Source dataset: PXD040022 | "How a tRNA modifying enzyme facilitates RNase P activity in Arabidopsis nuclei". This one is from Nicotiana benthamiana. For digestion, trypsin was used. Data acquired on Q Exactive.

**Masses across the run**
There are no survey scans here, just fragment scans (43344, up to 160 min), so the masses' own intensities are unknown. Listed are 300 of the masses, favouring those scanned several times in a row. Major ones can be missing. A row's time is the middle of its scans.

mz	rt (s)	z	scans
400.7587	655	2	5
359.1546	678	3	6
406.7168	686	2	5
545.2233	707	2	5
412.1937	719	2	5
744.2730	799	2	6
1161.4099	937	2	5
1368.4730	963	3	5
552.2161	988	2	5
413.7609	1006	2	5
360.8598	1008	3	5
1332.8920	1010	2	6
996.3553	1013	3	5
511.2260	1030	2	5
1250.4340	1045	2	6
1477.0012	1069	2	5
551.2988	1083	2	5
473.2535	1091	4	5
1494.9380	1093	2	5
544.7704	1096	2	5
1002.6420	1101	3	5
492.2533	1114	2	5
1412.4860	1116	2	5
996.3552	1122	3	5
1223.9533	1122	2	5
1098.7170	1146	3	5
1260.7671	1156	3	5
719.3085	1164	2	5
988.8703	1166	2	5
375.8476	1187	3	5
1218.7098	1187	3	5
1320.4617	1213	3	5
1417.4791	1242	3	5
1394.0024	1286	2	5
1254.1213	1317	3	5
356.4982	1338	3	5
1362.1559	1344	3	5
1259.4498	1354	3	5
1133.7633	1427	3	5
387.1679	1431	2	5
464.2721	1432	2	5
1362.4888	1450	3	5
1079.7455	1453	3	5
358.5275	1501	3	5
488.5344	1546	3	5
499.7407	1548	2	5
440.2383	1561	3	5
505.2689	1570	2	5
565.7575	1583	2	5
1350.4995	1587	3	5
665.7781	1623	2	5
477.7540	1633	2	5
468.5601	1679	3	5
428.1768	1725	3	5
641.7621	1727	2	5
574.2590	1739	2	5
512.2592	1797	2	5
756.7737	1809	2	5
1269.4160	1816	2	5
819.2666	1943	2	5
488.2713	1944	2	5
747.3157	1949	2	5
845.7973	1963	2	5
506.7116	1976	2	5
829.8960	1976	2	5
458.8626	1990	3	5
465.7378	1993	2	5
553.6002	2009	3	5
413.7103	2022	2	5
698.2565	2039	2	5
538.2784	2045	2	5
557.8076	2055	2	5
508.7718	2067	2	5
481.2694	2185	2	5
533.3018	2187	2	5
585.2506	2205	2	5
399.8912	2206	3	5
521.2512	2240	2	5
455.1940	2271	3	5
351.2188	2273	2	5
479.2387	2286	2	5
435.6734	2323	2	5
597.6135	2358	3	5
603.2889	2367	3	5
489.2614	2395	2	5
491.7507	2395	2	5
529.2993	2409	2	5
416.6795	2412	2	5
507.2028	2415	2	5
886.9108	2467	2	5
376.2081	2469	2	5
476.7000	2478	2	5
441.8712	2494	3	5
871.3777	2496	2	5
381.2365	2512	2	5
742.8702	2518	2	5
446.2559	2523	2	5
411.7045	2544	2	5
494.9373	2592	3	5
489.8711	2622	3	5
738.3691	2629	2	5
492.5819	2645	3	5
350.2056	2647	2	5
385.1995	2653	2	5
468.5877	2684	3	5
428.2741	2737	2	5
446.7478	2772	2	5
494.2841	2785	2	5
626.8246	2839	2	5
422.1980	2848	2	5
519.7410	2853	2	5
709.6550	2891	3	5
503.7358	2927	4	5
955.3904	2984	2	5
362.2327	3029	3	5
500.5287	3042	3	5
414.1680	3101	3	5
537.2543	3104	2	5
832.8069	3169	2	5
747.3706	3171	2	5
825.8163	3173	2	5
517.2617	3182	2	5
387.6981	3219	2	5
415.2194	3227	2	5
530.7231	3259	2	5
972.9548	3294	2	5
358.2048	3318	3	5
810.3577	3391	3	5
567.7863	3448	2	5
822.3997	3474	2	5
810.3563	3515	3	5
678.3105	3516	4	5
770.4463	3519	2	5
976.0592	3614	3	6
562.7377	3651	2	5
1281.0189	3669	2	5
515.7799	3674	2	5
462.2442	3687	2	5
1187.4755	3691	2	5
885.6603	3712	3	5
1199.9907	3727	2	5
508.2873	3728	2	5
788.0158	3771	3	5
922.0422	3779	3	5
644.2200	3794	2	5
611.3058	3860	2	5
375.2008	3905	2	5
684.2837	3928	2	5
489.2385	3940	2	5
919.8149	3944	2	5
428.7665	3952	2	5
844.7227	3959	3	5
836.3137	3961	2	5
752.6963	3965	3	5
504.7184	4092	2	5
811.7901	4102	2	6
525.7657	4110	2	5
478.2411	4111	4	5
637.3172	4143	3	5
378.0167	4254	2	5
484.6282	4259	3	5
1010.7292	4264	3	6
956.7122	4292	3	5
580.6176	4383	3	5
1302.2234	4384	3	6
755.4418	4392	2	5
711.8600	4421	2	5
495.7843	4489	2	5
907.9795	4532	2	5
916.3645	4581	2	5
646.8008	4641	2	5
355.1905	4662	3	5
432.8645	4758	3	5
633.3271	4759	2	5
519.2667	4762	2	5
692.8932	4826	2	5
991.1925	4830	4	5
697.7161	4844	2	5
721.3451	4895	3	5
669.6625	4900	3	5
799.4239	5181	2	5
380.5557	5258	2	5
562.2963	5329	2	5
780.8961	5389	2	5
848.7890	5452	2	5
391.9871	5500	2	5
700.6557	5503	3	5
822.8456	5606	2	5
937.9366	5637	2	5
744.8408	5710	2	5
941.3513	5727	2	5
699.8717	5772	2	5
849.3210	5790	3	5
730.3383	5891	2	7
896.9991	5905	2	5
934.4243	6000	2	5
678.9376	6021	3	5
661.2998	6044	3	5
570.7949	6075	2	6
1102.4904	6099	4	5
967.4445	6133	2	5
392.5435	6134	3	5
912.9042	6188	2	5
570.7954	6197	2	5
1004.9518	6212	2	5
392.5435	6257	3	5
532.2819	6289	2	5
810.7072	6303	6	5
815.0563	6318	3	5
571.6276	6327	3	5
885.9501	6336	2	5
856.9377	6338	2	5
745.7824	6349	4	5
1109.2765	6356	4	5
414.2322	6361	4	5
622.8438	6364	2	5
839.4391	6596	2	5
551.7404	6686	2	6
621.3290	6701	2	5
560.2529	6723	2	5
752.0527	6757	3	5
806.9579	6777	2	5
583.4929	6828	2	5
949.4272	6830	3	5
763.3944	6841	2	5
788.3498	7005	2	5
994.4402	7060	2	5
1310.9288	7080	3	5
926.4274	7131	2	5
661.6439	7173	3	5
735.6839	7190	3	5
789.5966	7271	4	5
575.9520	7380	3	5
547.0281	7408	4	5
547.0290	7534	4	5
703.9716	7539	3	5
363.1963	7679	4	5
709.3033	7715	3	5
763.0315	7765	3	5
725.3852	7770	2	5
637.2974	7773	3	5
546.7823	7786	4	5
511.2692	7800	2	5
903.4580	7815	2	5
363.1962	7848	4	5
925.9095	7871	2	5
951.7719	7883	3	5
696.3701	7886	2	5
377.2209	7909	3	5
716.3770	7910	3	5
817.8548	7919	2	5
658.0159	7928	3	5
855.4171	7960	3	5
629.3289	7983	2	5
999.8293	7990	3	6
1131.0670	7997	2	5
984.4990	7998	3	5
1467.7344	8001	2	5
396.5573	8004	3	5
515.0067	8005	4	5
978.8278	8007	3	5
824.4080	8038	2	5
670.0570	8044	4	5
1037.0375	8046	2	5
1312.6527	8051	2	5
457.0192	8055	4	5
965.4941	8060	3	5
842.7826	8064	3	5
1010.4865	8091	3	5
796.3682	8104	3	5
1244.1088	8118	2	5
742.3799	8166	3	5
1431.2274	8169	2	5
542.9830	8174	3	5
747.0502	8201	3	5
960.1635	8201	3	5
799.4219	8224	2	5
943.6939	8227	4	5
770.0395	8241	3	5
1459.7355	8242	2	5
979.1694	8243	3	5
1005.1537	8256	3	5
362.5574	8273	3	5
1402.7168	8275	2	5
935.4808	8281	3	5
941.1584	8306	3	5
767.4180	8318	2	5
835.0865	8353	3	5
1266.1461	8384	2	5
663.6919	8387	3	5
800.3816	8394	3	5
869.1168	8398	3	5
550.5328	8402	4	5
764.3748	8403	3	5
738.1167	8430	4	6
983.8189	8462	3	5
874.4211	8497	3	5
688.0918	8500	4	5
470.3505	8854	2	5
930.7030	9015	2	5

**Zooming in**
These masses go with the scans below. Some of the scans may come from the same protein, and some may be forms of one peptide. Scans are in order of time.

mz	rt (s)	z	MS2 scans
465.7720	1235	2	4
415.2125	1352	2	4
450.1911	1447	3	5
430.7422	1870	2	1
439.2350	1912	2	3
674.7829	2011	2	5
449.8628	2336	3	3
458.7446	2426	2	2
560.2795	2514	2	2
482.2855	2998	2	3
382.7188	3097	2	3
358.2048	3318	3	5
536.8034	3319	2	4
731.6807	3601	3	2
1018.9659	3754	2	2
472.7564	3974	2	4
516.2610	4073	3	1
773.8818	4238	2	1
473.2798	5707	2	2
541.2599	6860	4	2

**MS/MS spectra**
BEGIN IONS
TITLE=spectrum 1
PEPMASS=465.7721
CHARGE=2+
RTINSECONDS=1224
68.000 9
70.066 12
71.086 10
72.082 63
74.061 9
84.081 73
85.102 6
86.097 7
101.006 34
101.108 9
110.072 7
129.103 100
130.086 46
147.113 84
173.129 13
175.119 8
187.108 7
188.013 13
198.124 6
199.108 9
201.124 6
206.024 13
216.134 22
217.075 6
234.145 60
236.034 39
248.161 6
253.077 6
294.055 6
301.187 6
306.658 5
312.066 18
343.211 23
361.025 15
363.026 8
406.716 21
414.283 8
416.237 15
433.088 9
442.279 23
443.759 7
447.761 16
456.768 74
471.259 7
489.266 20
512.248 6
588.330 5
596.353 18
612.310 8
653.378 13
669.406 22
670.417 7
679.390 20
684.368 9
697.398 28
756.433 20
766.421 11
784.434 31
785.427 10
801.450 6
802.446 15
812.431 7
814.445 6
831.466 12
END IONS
Fragment matches:
147.11	y1 +K
234.15	y2 +S
489.27	y5 +PGT
588.33	y6 +V
831.47	y8 +SR
416.24	y8++
187.11	b2 +VS
343.21	b3 +R
442.28	b4 +V
596.35	b6 +PG
697.40	b7 +T
784.43	b8 +S
129.10	y1-H2O
130.09	y1-NH3
216.13	y2-H2O
471.26	y5-H2O
814.45	y8-NH3
679.39	b7-H2O
766.42	b8-H2O
414.28	a4
669.41	a7
756.43	a8
456.77	precursor-H2O++
70.07	P immonium
72.08	V immonium
74.06	T immonium
84.08	K-NH3 immonium
101.11	K immonium
Proposed sequence: VSRVPGTSK, 0.99
Source protein: a variant or close relative of Small ribosomal subunit protein cS22 (LOC104244777, A0A1U7YIB5, Nicotiana sylvestris)

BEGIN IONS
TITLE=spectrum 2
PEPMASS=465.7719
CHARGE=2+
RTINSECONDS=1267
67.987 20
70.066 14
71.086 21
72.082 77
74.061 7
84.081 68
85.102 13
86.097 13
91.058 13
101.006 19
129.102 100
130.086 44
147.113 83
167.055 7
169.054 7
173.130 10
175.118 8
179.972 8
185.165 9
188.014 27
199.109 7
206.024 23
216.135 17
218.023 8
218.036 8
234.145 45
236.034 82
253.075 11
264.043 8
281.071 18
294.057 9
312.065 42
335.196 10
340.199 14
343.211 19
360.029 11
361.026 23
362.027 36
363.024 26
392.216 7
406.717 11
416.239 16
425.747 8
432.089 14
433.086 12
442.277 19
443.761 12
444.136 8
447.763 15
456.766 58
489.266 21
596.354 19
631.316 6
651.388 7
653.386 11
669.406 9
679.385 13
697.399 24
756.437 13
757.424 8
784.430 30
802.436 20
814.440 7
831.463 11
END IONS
Same precursor as scan 1. Shared peaks include scan 1's b6, b7, b8, y1, y2, y5, y8 and y8++.
Fragment matches:
147.11	y1 +K
234.15	y2 +S
335.20	y3 +T
392.22	y4 +G
489.27	y5 +P
831.46	y8 +SRV
416.24	y8++
343.21	b3 +VSR
442.28	b4 +V
596.35	b6 +PG
697.40	b7 +T
784.43	b8 +S
129.10	y1-H2O
130.09	y1-NH3
216.14	y2-H2O
814.44	y8-NH3
679.39	b7-H2O
340.20	b7-H2O++
669.41	a7
756.44	a8
456.77	precursor-H2O++
70.07	P immonium
72.08	V immonium
74.06	T immonium
84.08	K-NH3 immonium
Proposed sequence: VSRVPGTSK, 0.99
Source protein: a variant or close relative of Small ribosomal subunit protein cS22 (LOC104244777, A0A1U7YIB5, Nicotiana sylvestris)

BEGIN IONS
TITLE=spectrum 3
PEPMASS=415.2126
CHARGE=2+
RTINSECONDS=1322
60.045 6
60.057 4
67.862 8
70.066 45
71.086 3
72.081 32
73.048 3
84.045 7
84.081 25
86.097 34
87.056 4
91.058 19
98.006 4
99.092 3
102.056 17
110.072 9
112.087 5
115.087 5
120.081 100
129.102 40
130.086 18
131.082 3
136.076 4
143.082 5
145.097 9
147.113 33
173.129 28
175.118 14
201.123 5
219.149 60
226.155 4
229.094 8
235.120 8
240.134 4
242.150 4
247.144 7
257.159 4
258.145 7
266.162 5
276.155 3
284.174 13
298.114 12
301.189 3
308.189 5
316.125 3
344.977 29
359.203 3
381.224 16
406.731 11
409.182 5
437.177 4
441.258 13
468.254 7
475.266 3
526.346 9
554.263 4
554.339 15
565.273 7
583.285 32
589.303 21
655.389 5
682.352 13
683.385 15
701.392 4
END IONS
Fragment matches:
147.11	y1 +K
284.17	y2 +H
381.22	y3 +P
468.25	y4 +S
583.29	y5 +D
682.35	y6 +V
247.14	b2 +FV
129.10	y1-H2O
130.09	y1-NH3
266.16	y2-H2O
565.27	y5-H2O
219.15	a2
235.12	internal PH
437.18	internal DSPH
60.05	S immonium
70.07	P immonium
72.08	V immonium
84.08	K-NH3 immonium
110.07	H immonium
120.08	F immonium
Proposed sequence: FVDSPHK, 0.99
Source protein: Small ribosomal subunit protein cS22 (LOC104244777, A0A1U7YIB5, Nicotiana sylvestris)

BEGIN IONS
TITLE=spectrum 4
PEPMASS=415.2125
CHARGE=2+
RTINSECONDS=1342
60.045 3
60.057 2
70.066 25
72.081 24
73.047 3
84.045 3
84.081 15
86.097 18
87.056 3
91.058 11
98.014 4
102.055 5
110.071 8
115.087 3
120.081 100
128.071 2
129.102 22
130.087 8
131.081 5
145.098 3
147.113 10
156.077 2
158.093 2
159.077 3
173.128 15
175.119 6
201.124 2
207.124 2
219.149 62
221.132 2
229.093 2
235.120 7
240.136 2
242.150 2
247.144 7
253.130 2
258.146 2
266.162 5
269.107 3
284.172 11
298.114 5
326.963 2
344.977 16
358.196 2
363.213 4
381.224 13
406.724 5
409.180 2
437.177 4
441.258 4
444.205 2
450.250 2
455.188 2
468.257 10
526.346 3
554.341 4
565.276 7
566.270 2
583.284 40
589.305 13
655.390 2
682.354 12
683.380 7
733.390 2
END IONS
The same precursor as scan 3 and at about the same time. The peaks in common include scan 3's b2, y1, y2, y3, y4, y5 and y6.
Fragment matches:
147.11	y1 +K
284.17	y2 +H
381.22	y3 +P
468.26	y4 +S
583.28	y5 +D
682.35	y6 +V
247.14	b2 +FV
129.10	y1-H2O
130.09	y1-NH3
266.16	y2-H2O
363.21	y3-H2O
450.25	y4-H2O
565.28	y5-H2O
219.15	a2
207.12	internal PH-CO
235.12	internal PH
437.18	internal DSPH
60.05	S immonium
70.07	P immonium
72.08	V immonium
84.08	K-NH3 immonium
110.07	H immonium
120.08	F immonium
Proposed sequence: FVDSPHK, 0.99
Source protein: Small ribosomal subunit protein cS22 (LOC104244777, A0A1U7YIB5, Nicotiana sylvestris)

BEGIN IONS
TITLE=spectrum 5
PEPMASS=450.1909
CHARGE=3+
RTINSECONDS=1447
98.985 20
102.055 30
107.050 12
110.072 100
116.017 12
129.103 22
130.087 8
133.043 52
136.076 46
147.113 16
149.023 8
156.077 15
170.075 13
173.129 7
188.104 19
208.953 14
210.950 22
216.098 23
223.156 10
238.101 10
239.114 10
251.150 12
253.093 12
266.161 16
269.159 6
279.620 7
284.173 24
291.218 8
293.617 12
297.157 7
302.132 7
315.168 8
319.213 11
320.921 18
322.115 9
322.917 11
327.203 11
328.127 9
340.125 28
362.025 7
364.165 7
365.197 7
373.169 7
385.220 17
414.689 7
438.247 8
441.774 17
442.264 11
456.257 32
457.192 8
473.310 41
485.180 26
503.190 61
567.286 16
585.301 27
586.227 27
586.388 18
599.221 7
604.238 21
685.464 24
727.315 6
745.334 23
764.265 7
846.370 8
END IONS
Fragment matches:
147.11	y1 +K
284.17	y2 +H
385.22	y3 +T
456.26	y4 +A
585.30	y5 +E
745.33	y6 +C(cam)
373.17	y6++
253.09	b2 +HN(deam)
340.13	b3 +S
503.19	b4 +Y
604.24	b5 +T
764.27	b6 +C(cam)
129.10	y1-H2O
130.09	y1-NH3
266.16	y2-H2O
438.25	y4-H2O
567.29	y5-H2O
727.32	y6-H2O
364.17	y6-H2O++
414.69	y7-H2O++
322.12	b3-H2O
485.18	b4-H2O
586.23	b5-H2O
293.62	b5-H2O++
239.11	internal TH
102.06	E immonium
110.07	H immonium
133.04	C(cam) immonium
136.08	Y immonium
Proposed sequence: HN(deam)SYTC(cam)EATHK, 0.98

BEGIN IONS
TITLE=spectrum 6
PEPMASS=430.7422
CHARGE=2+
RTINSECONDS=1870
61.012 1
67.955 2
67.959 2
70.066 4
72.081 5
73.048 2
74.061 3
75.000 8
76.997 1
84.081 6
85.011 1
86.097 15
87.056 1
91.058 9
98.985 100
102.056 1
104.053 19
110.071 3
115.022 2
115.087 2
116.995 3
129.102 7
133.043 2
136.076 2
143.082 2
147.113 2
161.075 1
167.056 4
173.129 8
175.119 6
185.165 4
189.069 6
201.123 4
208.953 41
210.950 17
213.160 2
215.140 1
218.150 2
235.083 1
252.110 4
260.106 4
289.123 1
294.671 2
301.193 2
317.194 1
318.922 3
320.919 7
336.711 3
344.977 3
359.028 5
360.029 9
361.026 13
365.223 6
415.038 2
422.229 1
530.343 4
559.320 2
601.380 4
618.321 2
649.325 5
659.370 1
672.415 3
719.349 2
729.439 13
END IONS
Fragment matches:
175.12	y1 +R
530.34	y4 +NLK
601.38	y5 +A
301.19	y5++
672.42	y6 +A
336.71	y6++
729.44	y7 +G
365.22	y7++
189.07	b2 +MG
260.11	b3 +A
161.08	a2
422.23	precursor-NH3++
84.08	K-NH3 immonium
86.10	L/I immonium
87.06	N immonium
104.05	M immonium
Proposed sequence: MGAANLKR, 0.98
Source protein: a variant or close relative of Protein ASPARTIC PROTEASE IN GUARD CELL 2-like (LOC104225501, A0A1U7WAF0, Nicotiana sylvestris)

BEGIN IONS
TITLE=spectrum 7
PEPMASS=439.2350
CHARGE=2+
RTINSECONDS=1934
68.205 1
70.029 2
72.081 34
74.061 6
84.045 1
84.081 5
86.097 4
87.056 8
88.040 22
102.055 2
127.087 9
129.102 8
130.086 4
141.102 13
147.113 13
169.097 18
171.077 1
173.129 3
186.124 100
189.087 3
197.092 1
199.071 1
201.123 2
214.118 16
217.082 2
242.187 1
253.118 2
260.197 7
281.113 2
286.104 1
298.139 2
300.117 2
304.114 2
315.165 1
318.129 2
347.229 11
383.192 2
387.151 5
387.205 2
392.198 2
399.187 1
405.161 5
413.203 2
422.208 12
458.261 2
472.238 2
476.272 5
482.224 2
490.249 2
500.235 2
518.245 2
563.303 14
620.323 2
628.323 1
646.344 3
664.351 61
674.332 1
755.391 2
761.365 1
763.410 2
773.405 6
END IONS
Fragment matches:
147.11	y1 +K
260.20	y2 +L
347.23	y3 +S
476.27	y4 +E
563.30	y5 +S
664.35	y6 +T
214.12	b2 +NV
315.17	b3 +T
129.10	y1-H2O
130.09	y1-NH3
242.19	y2-H2O
458.26	y4-H2O
646.34	y6-H2O
197.09	b2-NH3
298.14	b3-NH3
87.06	a1
186.12	a2
171.08	internal TS-H2O
173.13	internal VT-CO
189.09	internal TS
199.07	internal SE-H2O
201.12	internal VT
217.08	internal SE
286.10	internal SES-H2O
300.12	internal TSE-H2O
304.11	internal SES
318.13	internal TSE
405.16	internal TSES
72.08	V immonium
74.06	T immonium
84.05	E-H2O immonium
84.08	K-NH3 immonium
86.10	L/I immonium
102.06	E immonium
Proposed sequence: NVTSESLK, 0.99
Source protein: Small ribosomal subunit protein cS22 (LOC104244777, A0A1U7YIB5, Nicotiana sylvestris)

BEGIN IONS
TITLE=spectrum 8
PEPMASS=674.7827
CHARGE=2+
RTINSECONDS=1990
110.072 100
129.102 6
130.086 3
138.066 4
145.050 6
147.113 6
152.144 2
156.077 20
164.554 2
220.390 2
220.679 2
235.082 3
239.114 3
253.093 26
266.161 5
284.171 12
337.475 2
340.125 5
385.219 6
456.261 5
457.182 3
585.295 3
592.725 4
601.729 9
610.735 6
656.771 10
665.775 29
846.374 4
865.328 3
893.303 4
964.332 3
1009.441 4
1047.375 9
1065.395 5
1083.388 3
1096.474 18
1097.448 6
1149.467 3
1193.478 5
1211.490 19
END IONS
The same neutral mass as scan 5, at another charge, but 9 min later. Recurring here: that scan's b2, b3, y1, y2, y3, y4 and y5.
Fragment matches:
147.11	y1 +K
284.17	y2 +H
385.22	y3 +T
456.26	y4 +A
585.30	y5 +E
846.37	y7 +TC(cam)
1009.44	y8 +Y
1096.47	y9 +S
1211.49	y10 +N(deam)
253.09	b2 +HN(deam)
340.13	b3 +S
893.30	b7
964.33	b8 +A
1065.40	b9 +T
601.73	b10++ +H
129.10	y1-H2O
130.09	y1-NH3
266.16	y2-H2O
1193.48	y10-H2O
235.08	b2-H2O
1047.38	b9-H2O
592.73	b10-H2O++
665.78	precursor-H2O++
239.11	internal TH
110.07	H immonium
Proposed sequence: HN(deam)SYTC(cam)EATHK, 0.99

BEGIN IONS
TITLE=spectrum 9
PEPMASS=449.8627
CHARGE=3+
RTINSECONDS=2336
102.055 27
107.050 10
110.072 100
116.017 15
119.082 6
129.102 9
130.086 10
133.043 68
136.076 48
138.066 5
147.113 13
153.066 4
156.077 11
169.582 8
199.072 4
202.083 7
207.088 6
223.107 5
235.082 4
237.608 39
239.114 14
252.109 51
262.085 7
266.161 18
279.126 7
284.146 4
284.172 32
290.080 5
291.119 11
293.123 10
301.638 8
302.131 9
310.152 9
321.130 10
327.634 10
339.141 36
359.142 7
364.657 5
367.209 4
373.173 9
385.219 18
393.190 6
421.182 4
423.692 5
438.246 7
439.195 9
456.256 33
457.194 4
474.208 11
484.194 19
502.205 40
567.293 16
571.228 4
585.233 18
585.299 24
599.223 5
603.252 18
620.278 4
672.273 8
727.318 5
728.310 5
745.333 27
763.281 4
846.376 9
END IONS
Against scan 8, the neutral mass is about 0.98 Da lighter. Shared peaks include that scan's y1, y2, y3, y4, y5 and y7. Shifted by that mass: that scan's b2 to 252.11, b3 to 339.14.
Fragment matches:
147.11	y1 +K
284.17	y2 +H
385.22	y3 +T
456.26	y4 +A
585.30	y5 +E
745.33	y6 +C(cam)
373.17	y6++
846.38	y7 +T
423.69	y7++
252.11	b2 +HN
339.14	b3 +S
502.21	b4 +Y
603.25	b5 +T
302.13	b5++
763.28	b6 +C(cam)
129.10	y1-H2O
130.09	y1-NH3
266.16	y2-H2O
367.21	y3-H2O
438.25	y4-H2O
567.29	y5-H2O
284.15	y5-H2O++
727.32	y6-H2O
728.31	y6-NH3
364.66	y6-NH3++
235.08	b2-NH3
321.13	b3-H2O
484.19	b4-H2O
293.12	b5-H2O++
474.21	a4
202.08	internal NS
239.11	internal TH
262.09	internal TC(cam)
290.08	internal C(cam)E
310.15	internal ATH
439.20	internal EATH
102.06	E immonium
110.07	H immonium
133.04	C(cam) immonium
136.08	Y immonium
Proposed sequence: HNSYTC(cam)EATHK, 0.99

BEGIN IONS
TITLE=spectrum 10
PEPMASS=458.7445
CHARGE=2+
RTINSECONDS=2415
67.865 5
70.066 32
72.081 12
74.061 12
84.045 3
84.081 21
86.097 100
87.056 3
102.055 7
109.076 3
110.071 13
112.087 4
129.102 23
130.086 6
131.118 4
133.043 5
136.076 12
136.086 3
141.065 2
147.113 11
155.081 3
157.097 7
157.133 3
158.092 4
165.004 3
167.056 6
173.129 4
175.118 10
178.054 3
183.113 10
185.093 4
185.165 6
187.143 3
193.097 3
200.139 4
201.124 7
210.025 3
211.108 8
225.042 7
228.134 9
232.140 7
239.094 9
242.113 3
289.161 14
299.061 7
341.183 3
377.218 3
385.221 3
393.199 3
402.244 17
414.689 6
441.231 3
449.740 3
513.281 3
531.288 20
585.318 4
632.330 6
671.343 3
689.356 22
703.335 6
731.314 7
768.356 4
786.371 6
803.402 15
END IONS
Fragment matches:
175.12	y1 +R
232.14	y2 +G
289.16	y3 +G
402.24	y4 +I
531.29	y5 +E
632.33	y6 +T
689.36	y7 +G
803.40	y8 +N
228.13	b2 +LN
158.09	y1-NH3
385.22	y4-NH3
513.28	y5-H2O
671.34	y7-H2O
786.37	y8-NH3
393.20	y8-H2O++
211.11	b2-NH3
200.14	a2
449.74	precursor-H2O++
74.06	T immonium
84.05	E-H2O immonium
86.10	L/I immonium
87.06	N immonium
102.06	E immonium
112.09	R-NH3 immonium
Proposed sequence: LNGTEIGGR, 0.99
Source protein: Small ribosomal subunit protein cS22 (LOC104244777, A0A1U7YIB5, Nicotiana sylvestris)

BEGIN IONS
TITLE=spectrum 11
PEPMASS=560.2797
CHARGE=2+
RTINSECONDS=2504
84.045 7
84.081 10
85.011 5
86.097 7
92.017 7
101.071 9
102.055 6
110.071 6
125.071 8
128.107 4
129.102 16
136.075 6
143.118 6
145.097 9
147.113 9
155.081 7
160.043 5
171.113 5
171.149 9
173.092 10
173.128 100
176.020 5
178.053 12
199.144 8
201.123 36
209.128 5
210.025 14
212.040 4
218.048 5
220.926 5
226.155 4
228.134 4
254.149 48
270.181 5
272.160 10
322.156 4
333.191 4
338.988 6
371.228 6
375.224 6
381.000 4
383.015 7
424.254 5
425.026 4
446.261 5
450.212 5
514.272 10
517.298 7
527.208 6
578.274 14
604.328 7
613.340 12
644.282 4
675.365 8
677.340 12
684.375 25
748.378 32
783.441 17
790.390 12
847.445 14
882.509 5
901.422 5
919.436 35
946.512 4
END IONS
Fragment matches:
147.11	y1 +K
375.22	y3 +VE
446.26	y4 +A
517.30	y5 +A
604.33	y6 +S
675.37	y7 +A
790.39	y8 +D
919.44	y9 +E
201.12	b2 +TV
129.10	y1-H2O
901.42	y9-H2O
173.13	a2
84.05	E-H2O immonium
84.08	K-NH3 immonium
102.06	E immonium
Proposed sequence: TVEDASAAVEK, 0.99
Source protein: Small ribosomal subunit protein cS22 (LOC104244777, A0A1U7YIB5, Nicotiana sylvestris)

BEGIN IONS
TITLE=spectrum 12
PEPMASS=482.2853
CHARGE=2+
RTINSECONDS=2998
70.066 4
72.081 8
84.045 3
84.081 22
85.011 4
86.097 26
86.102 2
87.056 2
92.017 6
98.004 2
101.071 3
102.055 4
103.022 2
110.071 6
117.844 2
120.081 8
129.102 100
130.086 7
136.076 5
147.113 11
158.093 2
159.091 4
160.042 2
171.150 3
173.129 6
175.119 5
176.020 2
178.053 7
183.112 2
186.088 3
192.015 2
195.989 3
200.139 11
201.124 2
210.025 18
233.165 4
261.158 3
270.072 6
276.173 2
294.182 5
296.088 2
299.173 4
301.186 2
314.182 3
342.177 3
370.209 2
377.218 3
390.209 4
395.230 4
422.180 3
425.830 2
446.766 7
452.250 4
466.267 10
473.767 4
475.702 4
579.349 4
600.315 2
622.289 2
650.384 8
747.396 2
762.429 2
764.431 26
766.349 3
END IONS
Fragment matches:
147.11	y1 +K
294.18	y2 +F
395.23	y3 +T
466.27	y4 +A
579.35	y5 +I
650.38	y6 +A
764.43	y7 +N
446.77	y8++ +K
200.14	b2 +AK
314.18	b3 +N
129.10	y1-H2O
130.09	y1-NH3
377.22	y3-H2O
747.40	y7-NH3
183.11	b2-NH3
473.77	precursor-NH3++
299.17	internal NAI
370.21	internal NAIA
84.08	K-NH3 immonium
86.10	L/I immonium
87.06	N immonium
120.08	F immonium
Proposed sequence: AKNAIATFK, 0.99
Source protein: Large ribosomal subunit protein uL5c (LOC104230889, A0A1U7WU21, Nicotiana sylvestris)

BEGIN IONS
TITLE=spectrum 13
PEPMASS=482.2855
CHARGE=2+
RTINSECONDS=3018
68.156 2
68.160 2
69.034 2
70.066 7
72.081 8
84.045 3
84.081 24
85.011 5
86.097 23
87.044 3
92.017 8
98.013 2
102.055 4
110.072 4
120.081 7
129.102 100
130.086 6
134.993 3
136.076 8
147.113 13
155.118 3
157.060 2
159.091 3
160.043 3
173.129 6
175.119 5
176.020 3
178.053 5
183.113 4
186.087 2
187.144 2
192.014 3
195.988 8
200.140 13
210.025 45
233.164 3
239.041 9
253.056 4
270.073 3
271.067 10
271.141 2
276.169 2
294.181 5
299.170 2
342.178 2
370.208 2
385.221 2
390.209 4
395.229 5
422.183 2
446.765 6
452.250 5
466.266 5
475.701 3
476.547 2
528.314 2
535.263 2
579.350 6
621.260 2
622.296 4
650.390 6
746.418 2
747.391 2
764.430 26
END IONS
The same precursor as scan 12 and at about the same time. The peaks in common include that scan's y1, y2, y3, y4, y5, y6, y7 and y8++.
Fragment matches:
147.11	y1 +K
294.18	y2 +F
395.23	y3 +T
466.27	y4 +A
579.35	y5 +I
650.39	y6 +A
764.43	y7 +N
446.77	y8++ +K
200.14	b2 +AK
385.22	b4 +NA
129.10	y1-H2O
130.09	y1-NH3
746.42	y7-H2O
183.11	b2-NH3
276.17	b6-H2O++
299.17	internal NAI
370.21	internal NAIA
84.08	K-NH3 immonium
86.10	L/I immonium
120.08	F immonium
Proposed sequence: AKNAIATFK, 0.99
Source protein: Large ribosomal subunit protein uL5c (LOC104230889, A0A1U7WU21, Nicotiana sylvestris)

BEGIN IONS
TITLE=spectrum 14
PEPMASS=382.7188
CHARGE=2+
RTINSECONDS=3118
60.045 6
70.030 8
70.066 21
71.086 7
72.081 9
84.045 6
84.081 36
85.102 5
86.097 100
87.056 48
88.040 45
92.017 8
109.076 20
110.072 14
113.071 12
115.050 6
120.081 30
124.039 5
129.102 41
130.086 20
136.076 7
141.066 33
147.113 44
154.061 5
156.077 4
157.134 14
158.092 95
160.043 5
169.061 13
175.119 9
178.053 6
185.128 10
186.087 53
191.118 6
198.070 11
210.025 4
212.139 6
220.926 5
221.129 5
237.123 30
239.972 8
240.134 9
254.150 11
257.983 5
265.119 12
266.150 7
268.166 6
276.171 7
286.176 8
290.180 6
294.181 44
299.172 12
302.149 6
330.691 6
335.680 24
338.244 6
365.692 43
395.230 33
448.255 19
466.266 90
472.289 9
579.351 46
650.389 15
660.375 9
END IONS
Relative to scan 12, this peptide measures about 199.13 Da lighter. Shared peaks include that scan's y1, y2, y3, y4, y5 and y6.
Fragment matches:
147.11	y1 +K
294.18	y2 +F
395.23	y3 +T
466.27	y4 +A
579.35	y5 +I
290.18	y5++
650.39	y6 +A
186.09	b2 +NA
299.17	b3 +I
129.10	y1-H2O
130.09	y1-NH3
276.17	y2-H2O
448.26	y4-H2O
169.06	b2-NH3
87.06	a1
158.09	a2
157.13	internal AI-CO
185.13	internal AI
268.17	internal IAT-H2O
286.18	internal IAT
84.08	K-NH3 immonium
86.10	L/I immonium
120.08	F immonium
Proposed sequence: NAIATFK, 0.99
Source protein: Large ribosomal subunit protein uL5c (LOC104230889, A0A1U7WU21, Nicotiana sylvestris)

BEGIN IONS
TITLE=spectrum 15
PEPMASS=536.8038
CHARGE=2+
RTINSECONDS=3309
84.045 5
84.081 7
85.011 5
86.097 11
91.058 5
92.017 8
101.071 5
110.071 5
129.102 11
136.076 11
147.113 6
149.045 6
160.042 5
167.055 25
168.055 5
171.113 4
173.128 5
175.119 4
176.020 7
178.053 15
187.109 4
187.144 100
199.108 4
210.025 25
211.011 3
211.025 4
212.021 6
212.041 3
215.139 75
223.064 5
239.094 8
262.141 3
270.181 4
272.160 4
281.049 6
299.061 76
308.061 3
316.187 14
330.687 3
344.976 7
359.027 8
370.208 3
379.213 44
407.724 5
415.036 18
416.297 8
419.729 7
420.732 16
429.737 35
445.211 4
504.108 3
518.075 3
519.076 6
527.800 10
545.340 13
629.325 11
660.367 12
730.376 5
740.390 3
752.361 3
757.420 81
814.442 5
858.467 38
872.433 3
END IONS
Fragment matches:
147.11	y1 +K
416.30	y3 +LR
545.34	y4 +E
660.37	y5 +D
330.69	y5++
757.42	y6 +P
379.21	y6++
858.47	y7 +T
429.74	y7++
215.14	b2 +TL
316.19	b3 +T
129.10	y1-H2O
740.39	y6-NH3
370.21	y6-H2O++
420.73	y7-H2O++
187.14	a2
527.80	precursor-H2O++
171.11	internal TP-CO
199.11	internal TP
84.05	E-H2O immonium
84.08	K-NH3 immonium
86.10	L/I immonium
Proposed sequence: TLTPDELRK, 0.99
Source protein: Small ribosomal subunit protein cS22 (LOC104244777, A0A1U7YIB5, Nicotiana sylvestris)

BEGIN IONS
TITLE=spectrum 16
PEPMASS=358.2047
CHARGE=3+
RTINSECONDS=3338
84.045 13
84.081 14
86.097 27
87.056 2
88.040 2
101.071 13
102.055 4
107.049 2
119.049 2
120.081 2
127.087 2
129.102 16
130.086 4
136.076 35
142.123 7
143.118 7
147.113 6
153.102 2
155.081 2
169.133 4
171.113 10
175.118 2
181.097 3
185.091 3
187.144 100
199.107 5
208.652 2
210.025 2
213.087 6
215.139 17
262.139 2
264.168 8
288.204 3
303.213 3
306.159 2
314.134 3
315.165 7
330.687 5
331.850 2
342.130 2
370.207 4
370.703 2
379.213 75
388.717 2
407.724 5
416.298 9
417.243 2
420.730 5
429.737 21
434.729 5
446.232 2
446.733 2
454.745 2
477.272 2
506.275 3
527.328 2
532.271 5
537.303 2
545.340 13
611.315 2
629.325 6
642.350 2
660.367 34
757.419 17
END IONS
Same neutral mass as scan 15, at another charge and at about the same time. Recurring here: that scan's y1, y3, y4, y5, y5++, y6, y6++ and y7++.
Fragment matches:
147.11	y1 +K
303.21	y2 +R
416.30	y3 +L
208.65	y3++
545.34	y4 +E
660.37	y5 +D
330.69	y5++
757.42	y6 +P
379.21	y6++
429.74	y7++ +T
215.14	b2 +TL
129.10	y1-H2O
130.09	y1-NH3
527.33	y4-H2O
264.17	y4-H2O++
642.35	y5-H2O
370.21	y6-H2O++
370.70	y6-NH3++
420.73	y7-H2O++
477.27	y8-H2O++
454.75	b8-H2O++
187.14	a2
171.11	internal TP-CO
181.10	internal TP-H2O
185.09	internal PD-CO
199.11	internal TP
213.09	internal PD
314.13	internal TPD
342.13	internal PDE
611.32	internal PDELR
84.05	E-H2O immonium
84.08	K-NH3 immonium
86.10	L/I immonium
88.04	D immonium
102.06	E immonium
Proposed sequence: TLTPDELRK, 0.99
Source protein: Small ribosomal subunit protein cS22 (LOC104244777, A0A1U7YIB5, Nicotiana sylvestris)

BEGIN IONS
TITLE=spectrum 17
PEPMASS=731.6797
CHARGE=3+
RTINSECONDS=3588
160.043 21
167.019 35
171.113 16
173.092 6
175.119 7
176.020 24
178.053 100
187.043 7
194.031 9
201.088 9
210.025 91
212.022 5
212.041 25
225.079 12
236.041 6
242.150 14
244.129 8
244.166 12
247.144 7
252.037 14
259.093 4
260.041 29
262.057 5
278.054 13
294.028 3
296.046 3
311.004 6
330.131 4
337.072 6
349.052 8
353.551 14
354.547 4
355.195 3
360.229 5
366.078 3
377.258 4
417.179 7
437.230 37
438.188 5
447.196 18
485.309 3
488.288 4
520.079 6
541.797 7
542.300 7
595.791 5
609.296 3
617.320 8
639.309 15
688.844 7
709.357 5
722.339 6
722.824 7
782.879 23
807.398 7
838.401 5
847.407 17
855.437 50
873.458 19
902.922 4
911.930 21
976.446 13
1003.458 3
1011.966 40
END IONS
Fragment matches:
175.12	y1 +R
873.46	y8
437.23	y8++
595.79	y11++ +TTD
639.31	y12++ +S
688.84	y13++ +V
782.88	y15++ +TS
847.41	y16++ +E
911.93	y17++ +E
976.45	y18++ +E
1011.97	y19++ +A
171.11	b2 +AV
242.15	b3 +A
1003.46	b10
855.44	y8-H2O
838.40	y16-H2O++
902.92	y17-H2O++
330.13	internal AEE
Proposed sequence: AVAEEETSVSTTDPSSEAARR, 0.99
Source protein: Small ribosomal subunit protein cS22 (LOC104244777, A0A1U7YIB5, Nicotiana sylvestris)

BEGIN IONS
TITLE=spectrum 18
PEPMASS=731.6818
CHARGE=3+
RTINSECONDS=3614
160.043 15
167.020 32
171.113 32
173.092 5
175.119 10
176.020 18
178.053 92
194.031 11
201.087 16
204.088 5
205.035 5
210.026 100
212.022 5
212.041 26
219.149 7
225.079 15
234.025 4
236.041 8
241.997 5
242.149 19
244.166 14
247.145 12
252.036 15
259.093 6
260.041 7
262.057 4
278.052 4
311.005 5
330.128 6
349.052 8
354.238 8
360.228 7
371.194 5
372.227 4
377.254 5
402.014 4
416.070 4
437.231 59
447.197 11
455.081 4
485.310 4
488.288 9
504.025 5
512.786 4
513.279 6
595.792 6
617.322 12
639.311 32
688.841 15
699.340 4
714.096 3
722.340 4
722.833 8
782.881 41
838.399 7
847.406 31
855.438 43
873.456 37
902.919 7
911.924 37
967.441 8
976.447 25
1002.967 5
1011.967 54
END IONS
Same precursor as scan 17 and at about the same time. The peaks in common include scan 17's y11++, y12++, y13++, y15++, y16++, y17++, y18++ and y19++.
Fragment matches:
175.12	y1 +R
873.46	y8
437.23	y8++
595.79	y11++ +TTD
639.31	y12++ +S
688.84	y13++ +V
782.88	y15++ +TS
847.41	y16++ +E
911.92	y17++ +E
976.45	y18++ +E
1011.97	y19++ +A
171.11	b2 +AV
242.15	b3 +A
371.19	b4 +E
855.44	y8-H2O
838.40	y16-H2O++
902.92	y17-H2O++
967.44	y18-H2O++
1002.97	y19-H2O++
173.09	internal AE-CO
201.09	internal AE
259.09	internal EE
330.13	internal AEE
Proposed sequence: AVAEEETSVSTTDPSSEAARR, 0.99
Source protein: Small ribosomal subunit protein cS22 (LOC104244777, A0A1U7YIB5, Nicotiana sylvestris)

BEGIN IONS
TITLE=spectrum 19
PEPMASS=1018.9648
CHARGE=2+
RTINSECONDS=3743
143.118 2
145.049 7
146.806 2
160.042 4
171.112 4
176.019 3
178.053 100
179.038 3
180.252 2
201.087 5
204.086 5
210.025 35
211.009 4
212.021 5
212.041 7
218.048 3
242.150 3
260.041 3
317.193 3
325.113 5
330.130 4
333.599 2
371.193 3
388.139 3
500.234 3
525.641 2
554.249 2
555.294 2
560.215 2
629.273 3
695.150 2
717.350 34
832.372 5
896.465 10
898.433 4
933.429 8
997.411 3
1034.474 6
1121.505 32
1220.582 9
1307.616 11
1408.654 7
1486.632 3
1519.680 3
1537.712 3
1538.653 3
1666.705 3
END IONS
Relative to scan 17, this peptide measures about 156.10 Da lighter. Shared peaks include scan 17's b2 and b3. Shifted by that mass: scan 17's y8 to 717.35 (y7 here).
Fragment matches:
317.19	y3 +AAR
717.35	y7
832.37	y8 +D
933.43	y9 +T
1034.47	y10 +T
1121.51	y11 +S
1220.58	y12 +V
1307.62	y13 +S
1408.65	y14 +T
1537.71	y15 +E
171.11	b2 +AV
242.15	b3 +A
371.19	b4 +E
500.23	b5 +E
629.27	b6 +E
1519.68	y15-H2O
1486.63	b15-H2O
143.12	a2
330.13	internal AEE
Proposed sequence: AVAEEETSVSTTDPSSEAAR, 0.99
Source protein: Small ribosomal subunit protein cS22 (LOC104244777, A0A1U7YIB5, Nicotiana sylvestris)

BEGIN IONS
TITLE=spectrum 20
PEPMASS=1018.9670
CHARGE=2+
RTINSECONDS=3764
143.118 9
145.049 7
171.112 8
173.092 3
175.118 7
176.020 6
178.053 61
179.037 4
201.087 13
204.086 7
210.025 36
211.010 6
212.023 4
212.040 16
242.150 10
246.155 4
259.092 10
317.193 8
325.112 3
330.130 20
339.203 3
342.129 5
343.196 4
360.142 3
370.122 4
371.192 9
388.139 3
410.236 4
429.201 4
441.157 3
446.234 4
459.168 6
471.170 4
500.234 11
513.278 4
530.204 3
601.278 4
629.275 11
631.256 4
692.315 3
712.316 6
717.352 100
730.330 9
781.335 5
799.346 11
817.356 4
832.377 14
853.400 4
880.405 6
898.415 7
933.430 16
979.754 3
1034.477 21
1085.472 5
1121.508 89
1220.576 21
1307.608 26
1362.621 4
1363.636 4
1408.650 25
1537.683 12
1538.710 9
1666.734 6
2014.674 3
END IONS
Same precursor as scan 19 and at about the same time. Recurring here: that scan's y8, y9, y10, y11, y12, y13, y14 and y15.
Fragment matches:
175.12	y1 +R
246.16	y2 +A
317.19	y3 +A
446.23	y4 +E
717.35	y7 +PSS
832.38	y8 +D
933.43	y9 +T
1034.48	y10 +T
1121.51	y11 +S
1220.58	y12 +V
1307.61	y13 +S
1408.65	y14 +T
1537.68	y15 +E
1666.73	y16 +E
171.11	b2 +AV
242.15	b3 +A
371.19	b4 +E
500.23	b5 +E
629.28	b6 +E
730.33	b7 +T
817.36	b8 +S
712.32	b7-H2O
799.35	b8-H2O
898.42	b9-H2O
143.12	a2
343.20	a4
601.28	a6
173.09	internal AE-CO
201.09	internal AE
259.09	internal EE
330.13	internal AEE
342.13	internal EET-H2O
360.14	internal EET
459.17	internal AEEE
Proposed sequence: AVAEEETSVSTTDPSSEAAR, 0.99
Source protein: Small ribosomal subunit protein cS22 (LOC104244777, A0A1U7YIB5, Nicotiana sylvestris)

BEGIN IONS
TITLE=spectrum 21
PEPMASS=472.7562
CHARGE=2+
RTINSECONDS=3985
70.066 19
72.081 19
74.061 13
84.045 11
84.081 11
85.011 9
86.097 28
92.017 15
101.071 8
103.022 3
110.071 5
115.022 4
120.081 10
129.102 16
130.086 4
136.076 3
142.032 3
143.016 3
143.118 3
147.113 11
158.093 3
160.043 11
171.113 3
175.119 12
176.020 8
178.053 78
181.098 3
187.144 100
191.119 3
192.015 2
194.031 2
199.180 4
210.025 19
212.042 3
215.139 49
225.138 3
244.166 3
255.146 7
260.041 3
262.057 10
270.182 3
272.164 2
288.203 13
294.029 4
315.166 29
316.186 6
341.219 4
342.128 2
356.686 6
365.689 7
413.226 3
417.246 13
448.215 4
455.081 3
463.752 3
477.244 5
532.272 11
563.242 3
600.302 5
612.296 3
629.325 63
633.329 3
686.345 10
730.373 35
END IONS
Relative to scan 16, this peptide measures about 128.09 Da lighter. Recurring here: that scan's b2. Shifted by that mass: scan 16's y2 to 175.12 (y1 here), y3 to 288.20 (y2 here), y4 to 417.25 (y3 here), y5 to 532.27 (y4 here), y6 to 629.33 (y5 here).
Fragment matches:
175.12	y1 +R
288.20	y2 +L
417.25	y3 +E
532.27	y4 +D
629.33	y5 +P
315.17	y5++
730.37	y6 +T
365.69	y6++
215.14	b2 +TL
316.19	b3 +T
158.09	y1-NH3
612.30	y5-NH3
356.69	y6-H2O++
413.23	y7-H2O++
74.06	a1
187.14	a2
463.75	precursor-H2O++
342.13	internal PDE
70.07	P immonium
84.05	E-H2O immonium
86.10	L/I immonium
Proposed sequence: TLTPDELR, 0.99
Source protein: Small ribosomal subunit protein cS22 (LOC104244777, A0A1U7YIB5, Nicotiana sylvestris)

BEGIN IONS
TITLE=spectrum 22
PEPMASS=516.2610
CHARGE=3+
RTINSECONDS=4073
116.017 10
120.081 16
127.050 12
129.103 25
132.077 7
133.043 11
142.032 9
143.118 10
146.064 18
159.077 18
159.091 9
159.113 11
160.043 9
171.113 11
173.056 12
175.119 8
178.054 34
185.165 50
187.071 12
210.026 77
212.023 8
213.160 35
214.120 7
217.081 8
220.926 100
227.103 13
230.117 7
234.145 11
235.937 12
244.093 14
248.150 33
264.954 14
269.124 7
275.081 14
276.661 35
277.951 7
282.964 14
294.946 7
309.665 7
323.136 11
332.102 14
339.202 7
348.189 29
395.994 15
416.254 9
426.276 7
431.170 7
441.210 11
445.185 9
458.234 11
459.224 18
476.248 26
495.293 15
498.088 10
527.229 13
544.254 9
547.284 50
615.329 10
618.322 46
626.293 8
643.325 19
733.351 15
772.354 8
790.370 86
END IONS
Fragment matches:
234.15	y2 +SK
348.19	y3 +N
476.25	y4 +Q
547.28	y5 +A
618.32	y6 +A
309.67	y6++
733.35	y7 +D
790.37	y8 +G
213.16	b2 +IV
426.28	b4 +VN
643.33	b6 +C(cam)G
129.10	y1-H2O
458.23	y4-H2O
459.22	y4-NH3
230.12	y4-NH3++
772.35	y8-H2O
626.29	b6-NH3
185.17	a2
615.33	a6
244.09	internal GDA
332.10	internal NC(cam)G
431.17	internal VNC(cam)G
445.19	internal NC(cam)GI
133.04	C(cam) immonium
Proposed sequence: IVVNC(cam)GIGDAAQNSK isolated at M+1, 0.99
Source protein: Large ribosomal subunit protein uL5c (LOC104230889, A0A1U7WU21, Nicotiana sylvestris)

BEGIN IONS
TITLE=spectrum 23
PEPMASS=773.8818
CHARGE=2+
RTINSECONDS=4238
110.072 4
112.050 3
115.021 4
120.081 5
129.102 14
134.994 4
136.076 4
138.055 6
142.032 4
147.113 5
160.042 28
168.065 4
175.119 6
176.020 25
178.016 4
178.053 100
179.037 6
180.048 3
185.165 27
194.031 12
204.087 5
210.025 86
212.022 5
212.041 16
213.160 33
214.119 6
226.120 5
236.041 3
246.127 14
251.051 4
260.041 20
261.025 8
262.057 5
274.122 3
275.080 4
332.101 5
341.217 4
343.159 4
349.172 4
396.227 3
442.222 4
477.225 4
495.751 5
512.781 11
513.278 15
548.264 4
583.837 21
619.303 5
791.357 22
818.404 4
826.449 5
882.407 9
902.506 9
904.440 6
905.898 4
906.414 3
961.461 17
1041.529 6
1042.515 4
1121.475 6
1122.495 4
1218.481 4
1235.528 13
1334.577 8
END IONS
Fragment matches:
147.11	y1 +K
349.17	y3 +N(deam)S
477.23	y4 +Q
548.26	y5 +A
619.30	y6 +A
791.36	y8 +GD
904.44	y9 +I
961.46	y10 +G
1121.48	y11 +C(cam)
1235.53	y12 +N
1334.58	y13 +V
213.16	b2 +IV
129.10	y1-H2O
185.17	a2
332.10	internal NC(cam)G
343.16	internal GIGD
Proposed sequence: IVVNC(cam)GIGDAAQN(deam)SK, 0.90
Source protein: Large ribosomal subunit protein uL5c (LOC104230889, A0A1U7WU21, Nicotiana sylvestris)

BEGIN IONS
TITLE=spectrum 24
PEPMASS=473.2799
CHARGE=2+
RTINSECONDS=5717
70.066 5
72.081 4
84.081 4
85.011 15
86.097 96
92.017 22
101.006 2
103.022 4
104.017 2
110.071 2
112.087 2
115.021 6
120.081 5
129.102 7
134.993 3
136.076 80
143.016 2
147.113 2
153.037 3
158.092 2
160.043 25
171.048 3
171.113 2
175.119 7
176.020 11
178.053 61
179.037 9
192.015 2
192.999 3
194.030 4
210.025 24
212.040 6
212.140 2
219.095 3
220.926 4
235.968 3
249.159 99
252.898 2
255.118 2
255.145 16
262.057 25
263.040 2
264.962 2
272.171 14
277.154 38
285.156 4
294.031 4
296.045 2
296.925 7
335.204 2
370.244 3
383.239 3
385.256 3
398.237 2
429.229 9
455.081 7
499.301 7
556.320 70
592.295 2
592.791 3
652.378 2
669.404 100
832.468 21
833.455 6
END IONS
Fragment matches:
175.12	y1 +R
272.17	y2 +P
385.26	y3 +I
499.30	y4 +N
556.32	y5 +G
669.40	y6 +I
335.20	y6++
832.47	y7 +Y
277.15	b2 +LY
158.09	y1-NH3
255.15	y2-NH3
652.38	y6-NH3
249.16	a2
171.11	internal IG
285.16	internal IGN
398.24	internal IGNI
70.07	P immonium
86.10	L/I immonium
112.09	R-NH3 immonium
136.08	Y immonium
Proposed sequence: LYIGNIPR, 0.99
Source protein: Small ribosomal subunit protein cS22 (LOC104244777, A0A1U7YIB5, Nicotiana sylvestris)

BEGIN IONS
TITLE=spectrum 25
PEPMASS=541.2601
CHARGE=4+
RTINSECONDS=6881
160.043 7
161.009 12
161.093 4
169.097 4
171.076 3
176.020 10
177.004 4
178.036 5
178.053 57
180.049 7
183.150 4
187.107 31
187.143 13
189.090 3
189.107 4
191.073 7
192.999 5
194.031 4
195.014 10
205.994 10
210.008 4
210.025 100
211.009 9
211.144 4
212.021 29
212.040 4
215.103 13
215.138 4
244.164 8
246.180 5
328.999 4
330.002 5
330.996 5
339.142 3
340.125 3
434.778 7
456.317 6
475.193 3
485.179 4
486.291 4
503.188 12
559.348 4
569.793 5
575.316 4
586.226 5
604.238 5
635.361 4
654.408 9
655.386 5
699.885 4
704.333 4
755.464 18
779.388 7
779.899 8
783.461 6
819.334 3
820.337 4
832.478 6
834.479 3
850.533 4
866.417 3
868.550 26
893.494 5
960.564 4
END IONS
Compared with scan 5, this peptide measures about 813.46 Da heavier. Recurring here: that scan's b3, b4 and b5. Moved by the same mass, divided by the ion's charge: that scan's y1 to 960.56 (y9 here), y6++ to 779.90 (y14++ here).
Fragment matches:
246.18	y2 +VK
456.32	y4 +PI
832.48	y8
960.56	y9 +K
635.36	y12++ +ATH
699.89	y13++ +E
779.90	y14++ +C(cam)
340.13	b3 +HN(deam)S
503.19	b4 +Y
604.24	b5 +T
485.18	b4-H2O
586.23	b5-H2O
475.19	a4
Proposed sequence: HN(deam)SYTC(cam)EATHKTSTSPIVK, 0.85

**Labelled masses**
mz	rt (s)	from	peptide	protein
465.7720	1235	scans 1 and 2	VSRVPGTSK	a variant or close relative of Small ribosomal subunit protein cS22 (A0A1U7YIB5)
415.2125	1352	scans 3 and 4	FVDSPHK	Small ribosomal subunit protein cS22 (A0A1U7YIB5)
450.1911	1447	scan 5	HN(deam)SYTC(cam)EATHK	-
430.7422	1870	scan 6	MGAANLKR	a variant or close relative of Protein ASPARTIC PROTEASE IN GUARD CELL 2-like (A0A1U7WAF0)
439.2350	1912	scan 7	NVTSESLK	Small ribosomal subunit protein cS22 (A0A1U7YIB5)
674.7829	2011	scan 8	HN(deam)SYTC(cam)EATHK	-
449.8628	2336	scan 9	HNSYTC(cam)EATHK	-
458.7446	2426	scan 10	LNGTEIGGR	Small ribosomal subunit protein cS22 (A0A1U7YIB5)
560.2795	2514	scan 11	TVEDASAAVEK	Small ribosomal subunit protein cS22 (A0A1U7YIB5)
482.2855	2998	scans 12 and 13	AKNAIATFK	Large ribosomal subunit protein uL5c (A0A1U7WU21)
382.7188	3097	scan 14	NAIATFK	Large ribosomal subunit protein uL5c (A0A1U7WU21)
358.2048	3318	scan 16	TLTPDELRK	Small ribosomal subunit protein cS22 (A0A1U7YIB5)
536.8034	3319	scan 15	TLTPDELRK	Small ribosomal subunit protein cS22 (A0A1U7YIB5)
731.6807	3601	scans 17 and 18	AVAEEETSVSTTDPSSEAARR	Small ribosomal subunit protein cS22 (A0A1U7YIB5)
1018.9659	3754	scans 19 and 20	AVAEEETSVSTTDPSSEAAR	Small ribosomal subunit protein cS22 (A0A1U7YIB5)
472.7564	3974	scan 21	TLTPDELR	Small ribosomal subunit protein cS22 (A0A1U7YIB5)
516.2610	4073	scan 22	IVVNC(cam)GIGDAAQNSK isolated at M+1	Large ribosomal subunit protein uL5c (A0A1U7WU21)
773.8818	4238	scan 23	IVVNC(cam)GIGDAAQN(deam)SK	Large ribosomal subunit protein uL5c (A0A1U7WU21)
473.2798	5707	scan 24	LYIGNIPR	Small ribosomal subunit protein cS22 (A0A1U7YIB5)
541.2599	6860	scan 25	HN(deam)SYTC(cam)EATHKTSTSPIVK	-

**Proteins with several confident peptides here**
- Scans 1, 2, 3, 4, 7, 10, 11, 15, 16, 17, 18, 19, 20, 21 and 24: 10 peptides of Small ribosomal subunit protein cS22 (LOC104244777, A0A1U7YIB5, Nicotiana sylvestris) or of its close relatives.
- Scans 12, 13, 14, 22 and 23: 3 peptides of Large ribosomal subunit protein uL5c (LOC104230889, A0A1U7WU21, Nicotiana sylvestris). These scans cover residues 93-107 and 129-137 of its 267 residues.